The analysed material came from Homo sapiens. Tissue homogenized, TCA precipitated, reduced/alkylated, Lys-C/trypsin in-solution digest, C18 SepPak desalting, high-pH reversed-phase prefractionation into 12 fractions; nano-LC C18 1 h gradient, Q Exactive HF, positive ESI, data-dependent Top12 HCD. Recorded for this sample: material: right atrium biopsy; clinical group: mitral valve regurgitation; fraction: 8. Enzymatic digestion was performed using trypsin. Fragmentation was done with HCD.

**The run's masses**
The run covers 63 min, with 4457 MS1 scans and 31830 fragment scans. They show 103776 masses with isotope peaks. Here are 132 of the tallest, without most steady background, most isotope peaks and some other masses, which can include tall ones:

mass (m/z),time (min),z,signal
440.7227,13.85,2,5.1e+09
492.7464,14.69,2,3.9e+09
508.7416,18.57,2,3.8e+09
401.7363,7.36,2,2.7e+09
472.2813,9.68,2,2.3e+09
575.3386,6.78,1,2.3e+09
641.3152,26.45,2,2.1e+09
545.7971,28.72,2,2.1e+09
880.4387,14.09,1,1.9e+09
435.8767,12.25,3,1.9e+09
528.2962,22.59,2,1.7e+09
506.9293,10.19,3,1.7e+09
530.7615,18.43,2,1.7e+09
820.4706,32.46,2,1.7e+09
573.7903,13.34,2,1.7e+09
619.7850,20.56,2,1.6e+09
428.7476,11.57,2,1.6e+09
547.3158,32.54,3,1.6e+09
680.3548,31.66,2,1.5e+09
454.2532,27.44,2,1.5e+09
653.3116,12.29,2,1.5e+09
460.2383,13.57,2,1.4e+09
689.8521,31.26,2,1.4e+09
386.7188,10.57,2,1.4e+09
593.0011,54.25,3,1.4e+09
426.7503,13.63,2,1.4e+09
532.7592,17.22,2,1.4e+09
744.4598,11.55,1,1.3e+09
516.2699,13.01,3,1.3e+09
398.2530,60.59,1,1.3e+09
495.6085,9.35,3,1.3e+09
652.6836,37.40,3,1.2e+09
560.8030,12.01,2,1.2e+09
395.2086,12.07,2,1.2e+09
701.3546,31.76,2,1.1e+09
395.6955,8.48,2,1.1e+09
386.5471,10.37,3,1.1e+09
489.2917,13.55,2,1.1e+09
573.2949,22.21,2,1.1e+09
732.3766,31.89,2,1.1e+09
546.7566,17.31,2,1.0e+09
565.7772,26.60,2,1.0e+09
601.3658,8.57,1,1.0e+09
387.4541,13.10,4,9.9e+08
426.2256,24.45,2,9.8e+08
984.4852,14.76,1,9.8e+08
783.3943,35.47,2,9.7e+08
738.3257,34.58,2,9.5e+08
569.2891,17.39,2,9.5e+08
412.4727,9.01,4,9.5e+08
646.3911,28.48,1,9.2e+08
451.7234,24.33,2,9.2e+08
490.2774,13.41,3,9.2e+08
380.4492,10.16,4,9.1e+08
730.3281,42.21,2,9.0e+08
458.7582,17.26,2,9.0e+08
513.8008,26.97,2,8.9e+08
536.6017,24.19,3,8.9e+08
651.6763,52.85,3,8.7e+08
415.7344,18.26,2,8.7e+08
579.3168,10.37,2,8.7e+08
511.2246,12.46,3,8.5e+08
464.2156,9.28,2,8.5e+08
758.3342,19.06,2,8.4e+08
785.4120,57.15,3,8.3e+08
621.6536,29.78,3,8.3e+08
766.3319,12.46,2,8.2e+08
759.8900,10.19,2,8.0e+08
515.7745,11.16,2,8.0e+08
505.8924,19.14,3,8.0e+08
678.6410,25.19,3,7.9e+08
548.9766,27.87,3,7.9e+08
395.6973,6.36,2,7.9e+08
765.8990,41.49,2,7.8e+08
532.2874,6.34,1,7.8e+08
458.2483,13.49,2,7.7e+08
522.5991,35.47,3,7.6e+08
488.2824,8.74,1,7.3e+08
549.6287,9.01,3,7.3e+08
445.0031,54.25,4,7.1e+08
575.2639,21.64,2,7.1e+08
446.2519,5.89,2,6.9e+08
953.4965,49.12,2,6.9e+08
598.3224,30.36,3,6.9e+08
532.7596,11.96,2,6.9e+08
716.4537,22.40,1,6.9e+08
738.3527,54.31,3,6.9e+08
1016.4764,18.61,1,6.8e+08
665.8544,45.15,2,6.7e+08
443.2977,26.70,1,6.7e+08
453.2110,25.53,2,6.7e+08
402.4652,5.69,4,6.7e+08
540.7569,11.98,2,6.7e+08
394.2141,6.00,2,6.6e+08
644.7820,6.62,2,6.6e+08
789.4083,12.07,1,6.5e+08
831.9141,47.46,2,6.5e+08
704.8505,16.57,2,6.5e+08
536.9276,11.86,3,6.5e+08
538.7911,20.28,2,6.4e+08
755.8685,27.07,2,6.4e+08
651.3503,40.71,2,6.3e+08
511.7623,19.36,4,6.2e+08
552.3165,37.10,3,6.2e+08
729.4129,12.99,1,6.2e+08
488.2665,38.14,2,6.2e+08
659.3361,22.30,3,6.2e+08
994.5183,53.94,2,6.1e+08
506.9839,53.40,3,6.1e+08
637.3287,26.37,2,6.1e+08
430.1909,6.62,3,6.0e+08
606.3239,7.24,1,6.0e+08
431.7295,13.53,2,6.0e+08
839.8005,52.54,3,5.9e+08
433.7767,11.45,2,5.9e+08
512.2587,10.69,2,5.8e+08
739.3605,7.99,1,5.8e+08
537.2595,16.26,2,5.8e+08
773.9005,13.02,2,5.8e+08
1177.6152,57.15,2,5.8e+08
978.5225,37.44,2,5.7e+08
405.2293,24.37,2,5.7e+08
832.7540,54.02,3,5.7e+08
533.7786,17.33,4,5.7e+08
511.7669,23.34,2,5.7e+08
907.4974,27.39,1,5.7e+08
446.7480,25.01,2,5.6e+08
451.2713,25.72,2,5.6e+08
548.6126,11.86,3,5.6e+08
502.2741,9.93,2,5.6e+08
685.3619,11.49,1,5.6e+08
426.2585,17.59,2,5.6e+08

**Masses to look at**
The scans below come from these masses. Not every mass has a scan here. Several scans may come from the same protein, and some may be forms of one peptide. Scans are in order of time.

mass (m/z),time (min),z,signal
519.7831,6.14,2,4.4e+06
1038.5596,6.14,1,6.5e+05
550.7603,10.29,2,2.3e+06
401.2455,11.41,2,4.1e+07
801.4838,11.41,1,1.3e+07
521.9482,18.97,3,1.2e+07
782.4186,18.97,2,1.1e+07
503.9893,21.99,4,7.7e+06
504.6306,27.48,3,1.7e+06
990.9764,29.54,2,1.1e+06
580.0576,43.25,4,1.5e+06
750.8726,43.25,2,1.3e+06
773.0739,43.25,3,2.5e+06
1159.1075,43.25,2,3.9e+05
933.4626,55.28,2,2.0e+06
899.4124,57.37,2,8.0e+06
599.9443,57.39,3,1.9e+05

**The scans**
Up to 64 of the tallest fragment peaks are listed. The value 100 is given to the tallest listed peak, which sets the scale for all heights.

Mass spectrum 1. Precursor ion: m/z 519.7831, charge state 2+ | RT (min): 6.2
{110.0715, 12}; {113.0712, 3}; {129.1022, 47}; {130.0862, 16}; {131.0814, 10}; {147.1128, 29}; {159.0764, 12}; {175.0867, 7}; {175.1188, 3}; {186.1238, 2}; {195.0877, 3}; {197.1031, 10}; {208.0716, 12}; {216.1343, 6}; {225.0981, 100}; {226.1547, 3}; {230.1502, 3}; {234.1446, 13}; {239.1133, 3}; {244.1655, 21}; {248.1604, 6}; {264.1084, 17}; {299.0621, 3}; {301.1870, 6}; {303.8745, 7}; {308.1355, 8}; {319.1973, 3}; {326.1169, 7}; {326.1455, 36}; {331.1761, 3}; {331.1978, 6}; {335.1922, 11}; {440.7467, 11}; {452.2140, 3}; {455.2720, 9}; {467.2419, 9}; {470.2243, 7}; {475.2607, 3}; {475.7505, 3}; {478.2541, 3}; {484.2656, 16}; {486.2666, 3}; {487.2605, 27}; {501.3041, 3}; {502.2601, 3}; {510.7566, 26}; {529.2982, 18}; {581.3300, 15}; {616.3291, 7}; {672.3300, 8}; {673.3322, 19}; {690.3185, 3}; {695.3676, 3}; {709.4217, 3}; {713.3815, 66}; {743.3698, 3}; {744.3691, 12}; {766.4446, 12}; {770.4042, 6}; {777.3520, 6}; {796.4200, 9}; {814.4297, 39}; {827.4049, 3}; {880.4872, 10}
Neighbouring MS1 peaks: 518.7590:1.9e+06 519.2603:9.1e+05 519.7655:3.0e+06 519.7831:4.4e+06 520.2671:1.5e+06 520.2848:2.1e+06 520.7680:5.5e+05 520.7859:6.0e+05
Fragment annotation: y1-H2O (129.10); y1-NH3 (130.09); a2 (131.08); y1 (147.11); b2 (159.08); y2-H2O (216.13); y2 (234.14); y3 (335.19); y8²⁺ (440.75); y9-H2O²⁺ (475.26); y9-NH3²⁺ (475.75); y9²⁺ (484.27); y5 (581.33); y6 (709.42); y7 (766.44); y8 (880.49)
Peptide candidates:
1. ASNGKFVTSK (prob. 0.99)
Source protein: Fascin (FSCN1, Q16658)

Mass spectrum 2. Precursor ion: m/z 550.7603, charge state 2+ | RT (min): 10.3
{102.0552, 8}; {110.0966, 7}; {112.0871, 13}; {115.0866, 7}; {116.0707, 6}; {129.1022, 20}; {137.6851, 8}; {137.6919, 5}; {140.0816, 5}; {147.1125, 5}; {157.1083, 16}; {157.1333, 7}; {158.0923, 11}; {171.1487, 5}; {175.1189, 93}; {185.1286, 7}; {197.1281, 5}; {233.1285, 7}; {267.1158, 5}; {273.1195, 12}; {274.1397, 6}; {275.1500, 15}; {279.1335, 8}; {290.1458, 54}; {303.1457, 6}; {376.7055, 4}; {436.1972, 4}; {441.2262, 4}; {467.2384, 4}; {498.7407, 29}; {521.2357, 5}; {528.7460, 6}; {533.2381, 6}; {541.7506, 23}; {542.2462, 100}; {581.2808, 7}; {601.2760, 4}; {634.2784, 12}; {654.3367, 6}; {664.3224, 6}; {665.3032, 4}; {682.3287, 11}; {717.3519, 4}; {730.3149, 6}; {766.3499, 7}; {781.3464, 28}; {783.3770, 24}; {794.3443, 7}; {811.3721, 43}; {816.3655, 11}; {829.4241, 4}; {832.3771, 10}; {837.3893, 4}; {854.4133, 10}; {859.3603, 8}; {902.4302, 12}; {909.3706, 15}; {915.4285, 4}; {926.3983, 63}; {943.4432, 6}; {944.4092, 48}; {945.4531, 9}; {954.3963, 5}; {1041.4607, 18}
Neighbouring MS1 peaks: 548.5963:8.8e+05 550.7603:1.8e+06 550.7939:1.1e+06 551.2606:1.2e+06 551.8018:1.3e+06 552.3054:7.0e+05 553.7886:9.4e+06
Fragment annotation: imm(E) (102.06); imm(R-NH3) (112.09); y1-H2O (157.11); y1-NH3 (158.09); y1 (175.12); y2-NH3 (273.12); y2 (290.15); b2-NH3 (303.15); b3 (467.24); precursor-H2O²⁺ (541.75); precursor-NH3²⁺ (542.25); b5 (581.28); y6 (634.28); a6 (654.34); b6-H2O (664.32); b6-NH3 (665.30); b6 (682.33); y7 (781.35); a7 (783.38); b7-NH3 (794.34); b7 (811.37); b8-NH3 (909.37); b8 (926.40); y8 (944.41)
Peptide candidates:
1. RYFGGTEDR (prob. 0.99)
Source protein: Fascin (FSCN1, Q16658)

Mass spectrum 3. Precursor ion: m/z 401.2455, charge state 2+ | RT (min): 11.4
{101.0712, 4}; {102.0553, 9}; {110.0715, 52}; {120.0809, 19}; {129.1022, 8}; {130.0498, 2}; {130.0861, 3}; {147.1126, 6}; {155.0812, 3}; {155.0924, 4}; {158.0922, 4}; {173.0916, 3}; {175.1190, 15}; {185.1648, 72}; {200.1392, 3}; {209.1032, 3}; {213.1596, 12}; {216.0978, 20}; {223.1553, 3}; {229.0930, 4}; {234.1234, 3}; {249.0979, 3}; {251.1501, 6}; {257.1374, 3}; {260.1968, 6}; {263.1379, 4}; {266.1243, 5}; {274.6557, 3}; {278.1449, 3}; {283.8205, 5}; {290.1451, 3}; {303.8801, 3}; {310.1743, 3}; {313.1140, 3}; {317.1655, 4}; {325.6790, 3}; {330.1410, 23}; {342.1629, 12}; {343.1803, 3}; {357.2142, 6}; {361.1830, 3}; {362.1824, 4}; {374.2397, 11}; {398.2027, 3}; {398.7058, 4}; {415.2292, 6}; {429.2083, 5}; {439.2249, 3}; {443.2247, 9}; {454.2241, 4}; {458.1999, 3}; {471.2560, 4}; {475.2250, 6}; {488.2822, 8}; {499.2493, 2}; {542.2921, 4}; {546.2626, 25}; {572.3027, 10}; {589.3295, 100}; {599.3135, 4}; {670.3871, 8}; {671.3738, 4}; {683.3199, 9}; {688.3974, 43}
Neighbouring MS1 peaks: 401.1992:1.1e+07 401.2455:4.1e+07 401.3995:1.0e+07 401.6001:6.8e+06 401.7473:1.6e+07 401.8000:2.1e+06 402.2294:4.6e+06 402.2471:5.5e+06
Fragment annotation: y1-H2O (129.10); y1-NH3 (130.09); y1 (147.11); a2 (185.16); b2 (213.16); TN internal (216.10); NN internal (229.09); y2 (260.20); TNN internal (330.14); y3-NH3 (357.21); y3 (374.24); VTNN internal (429.21); TNNL internal (443.22); y4-NH3 (471.26); y4 (488.28); b5 (542.29); y5-NH3 (572.30); y5 (589.33); y6-H2O (670.39); y6-NH3 (671.37); y6 (688.40)
Peptide candidates:
1. IVTNNLK (prob. 0.99)
Source protein: Tropomyosin beta chain (TPM2, P07951)

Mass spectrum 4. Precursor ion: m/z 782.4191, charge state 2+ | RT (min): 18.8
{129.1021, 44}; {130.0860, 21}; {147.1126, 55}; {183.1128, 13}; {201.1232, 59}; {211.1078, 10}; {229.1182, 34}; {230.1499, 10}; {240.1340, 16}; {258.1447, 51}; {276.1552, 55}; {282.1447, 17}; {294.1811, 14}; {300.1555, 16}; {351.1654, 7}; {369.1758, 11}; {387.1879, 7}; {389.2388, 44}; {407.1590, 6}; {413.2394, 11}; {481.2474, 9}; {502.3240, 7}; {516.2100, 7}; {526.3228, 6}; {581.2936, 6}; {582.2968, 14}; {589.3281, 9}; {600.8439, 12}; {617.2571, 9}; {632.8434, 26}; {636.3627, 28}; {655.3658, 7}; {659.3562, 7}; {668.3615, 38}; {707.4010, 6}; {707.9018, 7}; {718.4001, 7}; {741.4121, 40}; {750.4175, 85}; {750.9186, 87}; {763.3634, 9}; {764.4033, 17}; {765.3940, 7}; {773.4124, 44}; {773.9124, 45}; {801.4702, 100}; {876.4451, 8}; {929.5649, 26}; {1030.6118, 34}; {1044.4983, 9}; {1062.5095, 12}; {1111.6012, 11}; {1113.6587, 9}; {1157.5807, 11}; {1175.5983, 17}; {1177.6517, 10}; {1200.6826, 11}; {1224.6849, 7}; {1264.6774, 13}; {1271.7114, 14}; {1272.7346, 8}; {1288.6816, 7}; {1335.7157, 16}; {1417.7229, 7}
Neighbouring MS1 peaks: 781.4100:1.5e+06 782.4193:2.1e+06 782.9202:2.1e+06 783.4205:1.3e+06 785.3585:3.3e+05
Fragment annotation: y1-H2O (129.10); y1-NH3 (130.09); y1 (147.11); a2 (201.12); b2-H2O (211.11); b2 (229.12); TK internal (230.15); y2-H2O (258.14); y2 (276.16); b3-H2O (282.14); b3 (300.16); b4-H2O (369.18); b4 (387.19); y3 (389.24); ASM[+15.9949]T internal (407.16); PTTI internal (413.24); y4 (502.32); b5-H2O (516.21); PTTII internal (526.32); y10²⁺ (589.33); y11-CH4SO²⁺ (600.84); b6-H2O (617.26); y11²⁺ (632.84); y12-CH4SO²⁺ (636.36); PTTIIE internal (655.37); y12-H2O²⁺ (659.36); y12²⁺ (668.36); precursor-CH4SO²⁺ (750.42); precursor-CH4SO²⁺ M+1 (750.92); b7 (763.36); precursor-H2O²⁺ (773.41); precursor-H2O²⁺ M+1 (773.91); y7 (801.47); y8 (929.56); y9 (1030.61); b10-H2O (1044.50); b10 (1062.51); b11-CH4SO (1111.60); b11-H2O (1157.58); b11 (1175.60); y10 (1177.65); y11-CH4SO (1200.68); b12-CH4SO (1224.68); y11 (1264.68); y12-CH4SO (1271.71); b12 (1288.68); y12 (1335.72); b13 (1417.72)
Peptide candidates:
1. Q[+0.9840]VASM[+15.9949]TKPTTIIEK (prob. 0.99)
Source protein: Fatty acid-binding protein, heart (FABP3, P05413)

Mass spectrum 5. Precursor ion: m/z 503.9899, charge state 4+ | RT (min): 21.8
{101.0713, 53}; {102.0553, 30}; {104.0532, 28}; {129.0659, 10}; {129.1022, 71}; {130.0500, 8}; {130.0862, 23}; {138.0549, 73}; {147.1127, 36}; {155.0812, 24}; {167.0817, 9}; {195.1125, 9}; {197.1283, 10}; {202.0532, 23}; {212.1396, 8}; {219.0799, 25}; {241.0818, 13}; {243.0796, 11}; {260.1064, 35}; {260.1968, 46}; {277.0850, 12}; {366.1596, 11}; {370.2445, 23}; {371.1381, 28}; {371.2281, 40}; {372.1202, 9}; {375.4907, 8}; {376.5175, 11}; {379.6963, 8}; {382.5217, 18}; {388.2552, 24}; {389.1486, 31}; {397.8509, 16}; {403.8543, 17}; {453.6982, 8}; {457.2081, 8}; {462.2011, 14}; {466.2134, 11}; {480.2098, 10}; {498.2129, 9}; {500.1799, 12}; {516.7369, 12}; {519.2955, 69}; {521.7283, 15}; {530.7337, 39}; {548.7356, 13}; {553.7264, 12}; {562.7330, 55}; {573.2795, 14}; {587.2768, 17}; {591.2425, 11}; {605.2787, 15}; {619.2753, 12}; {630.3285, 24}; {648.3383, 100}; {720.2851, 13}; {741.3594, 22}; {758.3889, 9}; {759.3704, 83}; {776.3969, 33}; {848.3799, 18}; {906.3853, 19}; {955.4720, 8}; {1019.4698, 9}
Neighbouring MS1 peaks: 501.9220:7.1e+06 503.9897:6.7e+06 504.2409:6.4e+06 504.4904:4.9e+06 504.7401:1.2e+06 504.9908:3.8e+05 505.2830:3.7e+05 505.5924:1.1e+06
Fragment annotation: imm(Q) (101.07); imm(E) (102.06); imm(M) (104.05); y1-H2O (129.10); y1-NH3 (130.09); y1 (147.11); b2-CH4SO (155.08); b2 (219.08); MQ internal (260.11); y2 (260.20); M[+15.9949]E internal (277.09); y3-H2O (370.24); QEM-H2O internal (371.14); y3-NH3 (371.23); b9³⁺ (375.49); y6-H2O²⁺ (379.70); y3 (388.26); QEM internal (389.15); b4 (462.20); b8²⁺ (498.21); y4 (519.30); b9-H2O²⁺ (553.73); b9²⁺ (562.73); b5 (591.24); b10²⁺ (619.28); y5-H2O (630.33); y5 (648.34); b6 (720.29); y6-H2O (758.39); y6-NH3 (759.37); y6 (776.40); b7 (848.38)
Peptide candidates:
1. AM[+15.9949]KDEEKM[+15.9949]ELQEMQLK (prob. 0.50)
2. AM[+15.9949]KDEEKM[+15.9949]EIQEMQLK (prob. 0.50)
Source protein: Tropomyosin beta chain (TPM2, P07951) (or a close relative)

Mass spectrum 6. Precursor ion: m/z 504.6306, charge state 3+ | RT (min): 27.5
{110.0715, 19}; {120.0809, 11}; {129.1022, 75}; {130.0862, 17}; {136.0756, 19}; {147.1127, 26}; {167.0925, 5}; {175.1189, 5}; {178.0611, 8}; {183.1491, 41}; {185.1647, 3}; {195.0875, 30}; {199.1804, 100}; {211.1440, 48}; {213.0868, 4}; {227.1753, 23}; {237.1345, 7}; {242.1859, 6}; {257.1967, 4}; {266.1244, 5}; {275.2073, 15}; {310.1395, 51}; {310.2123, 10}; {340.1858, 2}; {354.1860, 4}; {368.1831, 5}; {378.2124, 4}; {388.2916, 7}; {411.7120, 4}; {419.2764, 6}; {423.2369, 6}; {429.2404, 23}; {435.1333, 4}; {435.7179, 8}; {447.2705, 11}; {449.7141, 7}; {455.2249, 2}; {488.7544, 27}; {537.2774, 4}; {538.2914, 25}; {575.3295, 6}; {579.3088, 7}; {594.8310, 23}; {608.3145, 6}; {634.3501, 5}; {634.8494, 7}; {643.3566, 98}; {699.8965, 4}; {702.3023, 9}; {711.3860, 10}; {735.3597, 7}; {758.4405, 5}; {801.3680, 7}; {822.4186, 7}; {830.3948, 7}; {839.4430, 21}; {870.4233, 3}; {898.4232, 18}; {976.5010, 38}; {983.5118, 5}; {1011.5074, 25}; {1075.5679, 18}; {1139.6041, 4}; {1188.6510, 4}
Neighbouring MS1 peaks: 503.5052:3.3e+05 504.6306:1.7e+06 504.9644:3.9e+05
Fragment annotation: imm(H) (110.07); y1-H2O (129.10); y1-NH3 (130.09); imm(Y) (136.08); y1 (147.11); LP-CO internal (183.15); a2 (199.18); LP internal (211.14); b2 (227.18); VH internal (237.13); LK internal (242.19); y2-H2O (257.20); HQ internal (266.12); y2 (275.21); PLV internal (310.21); y3 (388.29); y6-NH3²⁺ (411.71); y10³⁺ (429.24); PLVH internal (447.27); y7²⁺ (488.75); y8²⁺ (538.29); PLVHQ internal (575.33); y9²⁺ (594.83); y10-NH3²⁺ (634.85); y10²⁺ (643.36); y11²⁺ (699.90); y5 (711.39); PLVHQC[+57.0215] internal (735.36); y6-NH3 (822.42); y6 (839.44); y7 (976.50); y8 (1075.57); y9 (1188.65)
Peptide candidates:
1. LLPLVHQC[+57.0215]YLKK (prob. 0.99)
Source protein: Glutaredoxin-2, mitochondrial (GLRX2, Q9NS18)

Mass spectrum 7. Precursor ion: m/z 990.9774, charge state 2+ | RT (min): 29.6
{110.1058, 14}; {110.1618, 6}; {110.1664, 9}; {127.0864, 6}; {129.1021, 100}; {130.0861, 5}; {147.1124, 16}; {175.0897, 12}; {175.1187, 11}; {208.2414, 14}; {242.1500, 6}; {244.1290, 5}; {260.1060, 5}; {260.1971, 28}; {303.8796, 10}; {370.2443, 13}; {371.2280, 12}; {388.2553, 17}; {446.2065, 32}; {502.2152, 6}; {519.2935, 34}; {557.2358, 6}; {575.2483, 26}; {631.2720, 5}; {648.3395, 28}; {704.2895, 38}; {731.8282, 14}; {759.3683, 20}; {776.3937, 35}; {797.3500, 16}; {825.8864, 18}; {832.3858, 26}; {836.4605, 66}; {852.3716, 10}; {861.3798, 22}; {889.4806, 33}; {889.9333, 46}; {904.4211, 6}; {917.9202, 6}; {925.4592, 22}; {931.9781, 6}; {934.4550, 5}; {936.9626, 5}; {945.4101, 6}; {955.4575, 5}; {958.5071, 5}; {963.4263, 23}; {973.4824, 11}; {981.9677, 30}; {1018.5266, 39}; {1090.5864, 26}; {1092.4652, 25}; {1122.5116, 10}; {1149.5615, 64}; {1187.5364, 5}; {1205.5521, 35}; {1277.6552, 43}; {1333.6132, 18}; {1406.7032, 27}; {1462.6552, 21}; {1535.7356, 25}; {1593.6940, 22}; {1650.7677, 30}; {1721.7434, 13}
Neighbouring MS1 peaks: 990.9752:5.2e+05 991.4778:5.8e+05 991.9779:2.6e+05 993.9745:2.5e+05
Fragment annotation: y1-H2O (129.10); y1-NH3 (130.09); y1 (147.11); a2 (175.09); LQ internal (242.15); KD internal (244.13); MQ internal (260.11); y2 (260.20); y3-H2O (370.24); y3-NH3 (371.23); y3 (388.26); b4 (446.21); KDEE internal (502.22); y4 (519.29); b5-H2O (557.24); b5 (575.25); y5 (648.34); b6 (704.29); b12²⁺ (731.83); y6-NH3 (759.37); y6 (776.39); b13²⁺ (797.35); y13²⁺ (825.89); b7 (832.39); b14-H2O²⁺ (852.37); b14²⁺ (861.38); y7 (889.48); y14²⁺ (889.93); b15²⁺ (917.92); b8-H2O (945.41); y15²⁺ (955.46); b8 (963.43); precursor-H2O²⁺ (981.97); y8 (1018.53); b9 (1092.47); y9 (1149.56); b10-H2O (1187.54); b10 (1205.55); y10 (1277.66); b11 (1333.61); y11 (1406.70); b12 (1462.66); y12 (1535.74); b13 (1593.69); y13 (1650.77); b14 (1721.74)
Peptide candidates:
1. AMKDEEKMELQEMQLK (prob. 0.50)
2. AMKDEEKMEIQEMQLK (prob. 0.50)
Source protein: Tropomyosin beta chain (TPM2, P07951) (or a close relative)

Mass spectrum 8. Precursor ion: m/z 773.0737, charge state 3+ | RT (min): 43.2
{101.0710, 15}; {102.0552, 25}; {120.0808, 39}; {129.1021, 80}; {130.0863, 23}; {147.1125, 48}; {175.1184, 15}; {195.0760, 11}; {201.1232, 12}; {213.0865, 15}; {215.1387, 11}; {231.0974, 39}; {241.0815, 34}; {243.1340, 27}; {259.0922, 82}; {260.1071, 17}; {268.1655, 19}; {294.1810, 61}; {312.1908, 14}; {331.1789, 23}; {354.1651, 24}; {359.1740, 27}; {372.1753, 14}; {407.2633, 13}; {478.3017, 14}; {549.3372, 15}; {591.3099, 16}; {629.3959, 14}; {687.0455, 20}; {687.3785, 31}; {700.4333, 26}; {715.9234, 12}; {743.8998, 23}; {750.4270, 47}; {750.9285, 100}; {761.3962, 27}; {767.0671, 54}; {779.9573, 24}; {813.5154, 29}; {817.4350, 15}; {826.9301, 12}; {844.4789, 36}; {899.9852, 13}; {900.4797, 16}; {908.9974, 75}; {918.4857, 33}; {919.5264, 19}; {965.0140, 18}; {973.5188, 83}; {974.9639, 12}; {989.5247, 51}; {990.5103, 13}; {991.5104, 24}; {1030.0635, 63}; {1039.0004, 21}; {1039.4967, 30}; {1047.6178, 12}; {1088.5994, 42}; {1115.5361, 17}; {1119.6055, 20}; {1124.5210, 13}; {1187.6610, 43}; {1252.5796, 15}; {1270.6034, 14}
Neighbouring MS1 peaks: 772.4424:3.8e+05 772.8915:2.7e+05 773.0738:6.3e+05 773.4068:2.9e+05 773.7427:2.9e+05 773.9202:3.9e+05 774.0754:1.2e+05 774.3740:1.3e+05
Fragment annotation: imm(Q) (101.07); a1 (102.06); imm(F) (120.08); y1-H2O (129.10); y1-NH3 (130.09); y1 (147.11); EL-CO internal (215.14); a2 (231.10); b2-H2O (241.08); EL internal (243.13); b2 (259.09); y2 (294.18); b3-H2O (354.17); b3 (372.18); y3 (407.26); y4 (478.30); y5 (549.34); y17³⁺ (687.05); y17³⁺ M+1 (687.38); y12²⁺ (715.92); precursor-H2O³⁺ (767.07); y13²⁺ (779.96); y14²⁺ (844.48); y15-H2O²⁺ (899.99); y15-NH3²⁺ (900.48); y15²⁺ (909.00); y8 (919.53); y16-NH3²⁺ (965.01); y16²⁺ (973.52); y17²⁺ (1030.06); y9 (1047.62); b9-H2O (1124.52); b10-H2O (1252.58); b10 (1270.60)
Peptide candidates:
1. EELEEEQRVQKEQLAAIFK (prob. 0.99)
Source protein: Matrix-remodeling-associated protein 7 (MXRA7, P84157)

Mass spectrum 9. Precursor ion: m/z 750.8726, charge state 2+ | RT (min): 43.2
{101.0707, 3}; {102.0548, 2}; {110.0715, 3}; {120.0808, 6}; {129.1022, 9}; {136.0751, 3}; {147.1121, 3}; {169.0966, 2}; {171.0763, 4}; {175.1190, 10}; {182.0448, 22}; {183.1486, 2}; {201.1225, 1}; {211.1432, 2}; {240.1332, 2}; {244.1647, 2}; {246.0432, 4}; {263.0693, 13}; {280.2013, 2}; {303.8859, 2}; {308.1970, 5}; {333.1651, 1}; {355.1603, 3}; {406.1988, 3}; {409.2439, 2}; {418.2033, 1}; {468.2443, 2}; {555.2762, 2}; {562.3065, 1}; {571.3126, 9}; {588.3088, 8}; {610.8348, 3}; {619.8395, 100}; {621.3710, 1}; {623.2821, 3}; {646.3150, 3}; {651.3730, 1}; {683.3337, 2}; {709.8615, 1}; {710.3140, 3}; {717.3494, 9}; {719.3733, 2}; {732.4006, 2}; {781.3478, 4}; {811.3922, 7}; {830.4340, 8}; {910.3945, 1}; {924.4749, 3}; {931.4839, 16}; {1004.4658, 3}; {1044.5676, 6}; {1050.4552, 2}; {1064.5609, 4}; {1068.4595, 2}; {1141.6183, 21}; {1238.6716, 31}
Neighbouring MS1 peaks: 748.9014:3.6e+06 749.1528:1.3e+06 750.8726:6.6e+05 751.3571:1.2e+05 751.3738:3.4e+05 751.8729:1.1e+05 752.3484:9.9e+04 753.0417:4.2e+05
Fragment annotation: imm(Q) (101.07); imm(E) (102.05); y1 (175.12); PL-CO internal (183.15); PL internal (211.14); b2 (263.07); PPL internal (308.20); PPLT internal (409.24); y3 (418.20); y10-H2O²⁺ (562.31); y10²⁺ (571.31); y5 (588.31); y11-H2O²⁺ (610.83); y11²⁺ (619.84); PPLTLE internal (651.37); y6 (717.35); y7 (830.43); y8 (931.48); y9 (1044.57); y10 (1141.62); y11 (1238.67)
Peptide candidates:
1. DM[+15.9949]PPLTLEGIQDR (prob. 0.99)
Source protein: Acyl carrier protein, mitochondrial (NDUFAB1, O14561)

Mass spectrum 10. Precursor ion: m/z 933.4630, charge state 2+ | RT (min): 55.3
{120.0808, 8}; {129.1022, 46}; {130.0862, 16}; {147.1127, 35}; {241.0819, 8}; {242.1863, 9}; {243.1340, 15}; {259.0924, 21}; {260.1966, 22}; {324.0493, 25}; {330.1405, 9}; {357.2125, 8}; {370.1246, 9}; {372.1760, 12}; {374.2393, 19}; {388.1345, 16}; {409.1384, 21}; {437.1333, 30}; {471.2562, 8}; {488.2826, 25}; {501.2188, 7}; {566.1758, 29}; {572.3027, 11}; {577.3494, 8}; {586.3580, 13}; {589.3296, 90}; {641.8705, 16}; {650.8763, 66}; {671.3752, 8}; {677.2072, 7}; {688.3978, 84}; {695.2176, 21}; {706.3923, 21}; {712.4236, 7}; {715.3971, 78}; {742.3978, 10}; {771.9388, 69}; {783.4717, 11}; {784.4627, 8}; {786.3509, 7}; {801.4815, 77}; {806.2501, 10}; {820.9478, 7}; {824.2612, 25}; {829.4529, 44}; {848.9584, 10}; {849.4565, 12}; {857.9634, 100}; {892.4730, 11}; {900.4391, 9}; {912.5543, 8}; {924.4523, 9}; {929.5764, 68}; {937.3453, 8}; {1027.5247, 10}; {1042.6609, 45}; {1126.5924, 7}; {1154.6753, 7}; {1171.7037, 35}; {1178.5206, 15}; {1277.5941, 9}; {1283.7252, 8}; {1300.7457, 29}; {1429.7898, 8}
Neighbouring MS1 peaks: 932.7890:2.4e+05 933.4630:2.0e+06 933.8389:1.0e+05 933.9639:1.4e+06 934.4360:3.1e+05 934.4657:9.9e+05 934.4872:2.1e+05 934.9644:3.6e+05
Relative to scan 3, the neutral mass is about 1064.43 Da heavier. Shared peaks include scan 3's y1, y2, y3, y4, y5 and y6. Moved by the same mass: that scan's b2 to 1277.59 (b11 here).
Fragment annotation: y1-H2O (129.10); y1-NH3 (130.09); y1 (147.11); EE-H2O internal (241.08); y2-H2O (242.19); LE internal (243.13); EE internal (259.09); y2 (260.20); b3 (324.05); TNN internal (330.14); y3-NH3 (357.21); EEE-H2O internal (370.12); LEE internal (372.18); y3 (374.24); EEE internal (388.13); a4 (409.14); b4 (437.13); y4-NH3 (471.26); y4 (488.28); LEEE internal (501.22); b5 (566.18); y5-NH3 (572.30); y10-H2O²⁺ (577.35); y10²⁺ (586.36); y5 (589.33); y11-H2O²⁺ (641.87); y11²⁺ (650.88); y6-NH3 (671.38); b6-H2O (677.21); y6 (688.40); b6 (695.22); y12-H2O²⁺ (706.39); y12²⁺ (715.40); y13²⁺ (771.94); y7-H2O (783.47); y7-NH3 (784.46); y7 (801.48); b7-H2O (806.25); y14-NH3²⁺ (820.95); b7 (824.26); y14²⁺ (829.45); y15-H2O²⁺ (848.96); y15-NH3²⁺ (849.46); y15²⁺ (857.96); y8-NH3 (912.55); precursor-H2O²⁺ (924.45); y8 (929.58); b8 (937.35); y9 (1042.66); y10-NH3 (1154.68); y10 (1171.70); b10 (1178.52); b11 (1277.59); y11-NH3 (1283.73); y11 (1300.75); y12 (1429.79)
Peptide candidates:
1. C[+47.9847]GDLEEELKIVTNNLK (prob. 0.90)
Source protein: Tropomyosin beta chain (TPM2, P07951)

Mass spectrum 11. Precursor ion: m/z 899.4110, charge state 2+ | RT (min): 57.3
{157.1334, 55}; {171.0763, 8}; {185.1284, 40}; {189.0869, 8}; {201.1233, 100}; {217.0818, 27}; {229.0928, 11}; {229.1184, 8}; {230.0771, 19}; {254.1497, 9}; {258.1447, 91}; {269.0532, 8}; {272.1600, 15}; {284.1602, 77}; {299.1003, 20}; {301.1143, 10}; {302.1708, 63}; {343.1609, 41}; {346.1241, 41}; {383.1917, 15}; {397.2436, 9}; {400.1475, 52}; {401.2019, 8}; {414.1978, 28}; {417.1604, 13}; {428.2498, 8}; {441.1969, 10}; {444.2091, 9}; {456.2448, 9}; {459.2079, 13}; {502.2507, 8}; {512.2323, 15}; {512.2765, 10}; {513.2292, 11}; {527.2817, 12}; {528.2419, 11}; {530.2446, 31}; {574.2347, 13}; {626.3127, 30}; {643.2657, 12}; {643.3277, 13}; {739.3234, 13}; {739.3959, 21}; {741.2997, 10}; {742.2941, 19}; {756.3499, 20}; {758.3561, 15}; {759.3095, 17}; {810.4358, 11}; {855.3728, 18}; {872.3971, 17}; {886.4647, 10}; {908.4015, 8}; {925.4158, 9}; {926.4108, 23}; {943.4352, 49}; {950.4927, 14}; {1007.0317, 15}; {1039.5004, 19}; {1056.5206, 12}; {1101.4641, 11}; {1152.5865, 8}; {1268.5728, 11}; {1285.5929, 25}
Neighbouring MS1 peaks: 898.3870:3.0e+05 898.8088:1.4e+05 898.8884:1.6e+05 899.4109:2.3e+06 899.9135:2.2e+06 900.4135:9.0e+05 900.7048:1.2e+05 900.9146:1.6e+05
Fragment annotation: a2 (157.13); b2 (185.13); SE-CO internal (189.09); y2-H3PO4 (201.12); SE internal (217.08); LD internal (229.12); DN internal (230.08); b3-H2O (254.15); TS[+79.9663] internal (269.05); b3 (272.16); y2 (299.10); DNA internal (301.11); y3-H3PO4 (302.17); LDN internal (343.16); SEE internal (346.12); b4-H2O (383.19); y3 (400.15); b4 (401.20); LDNA internal (414.20); NDIT internal (444.21); LNDI internal (456.24); ISEE internal (459.21); a5 (502.25); b5-H2O (512.23); y4 (513.23); b5 (530.24); b6 (643.33); y6 (742.29); b7 (758.36); b8 (872.40); b9-H2O (925.42); b9 (943.44); b10-NH3 (1039.50); b10 (1056.52); y11 (1268.57); b12 (1285.59)
Peptide candidates:
1. AISEELDNALNDITS[+79.9663]L (prob. 0.98)
Source protein: Tropomyosin beta chain (TPM2, P07951)

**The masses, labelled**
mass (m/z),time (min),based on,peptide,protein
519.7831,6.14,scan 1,ASNGKFVTSK,FSCN1
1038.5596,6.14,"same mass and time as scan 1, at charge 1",ASNGKFVTSK,FSCN1
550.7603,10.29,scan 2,RYFGGTEDR,FSCN1
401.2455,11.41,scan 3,IVTNNLK,TPM2
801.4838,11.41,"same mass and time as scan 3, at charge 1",IVTNNLK,TPM2
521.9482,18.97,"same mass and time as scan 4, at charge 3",Q[+0.9840]VASM[+15.9949]TKPTTIIEK,FABP3
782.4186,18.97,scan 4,Q[+0.9840]VASM[+15.9949]TKPTTIIEK,FABP3
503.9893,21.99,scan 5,AM[+15.9949]KDEEKM[+15.9949]ELQEMQLK (I or L uncertain),TPM2 (or a close relative)
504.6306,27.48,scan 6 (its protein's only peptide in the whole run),LLPLVHQC[+57.0215]YLKK,GLRX2 (rests on one peptide)
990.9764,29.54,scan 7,AMKDEEKMELQEMQLK (I or L uncertain),TPM2 (or a close relative)
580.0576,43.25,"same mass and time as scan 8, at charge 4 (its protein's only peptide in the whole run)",EELEEEQRVQKEQLAAIFK,MXRA7 (rests on one peptide)
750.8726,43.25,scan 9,DM[+15.9949]PPLTLEGIQDR,NDUFAB1
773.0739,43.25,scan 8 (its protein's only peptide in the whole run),EELEEEQRVQKEQLAAIFK,MXRA7 (rests on one peptide)
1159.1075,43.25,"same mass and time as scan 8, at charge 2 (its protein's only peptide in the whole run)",EELEEEQRVQKEQLAAIFK,MXRA7 (rests on one peptide)
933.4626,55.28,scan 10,C[+47.9847]GDLEEELKIVTNNLK,TPM2
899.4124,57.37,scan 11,AISEELDNALNDITS[+79.9663]L,TPM2
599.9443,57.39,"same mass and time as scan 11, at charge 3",AISEELDNALNDITS[+79.9663]L,TPM2

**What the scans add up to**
- Scans 1 and 2: 2 peptides of Fascin (FSCN1, Q16658). These scans cover residues 110-118 and 349-358 of its 493 residues.
- Scans 3, 5, 7, 10 and 11: 4 peptides of Tropomyosin beta chain (TPM2, P07951). These scans cover residues 134-149, 190-205 and 269-284 of its 284 residues. 1 of the peptides could also come from a close relative.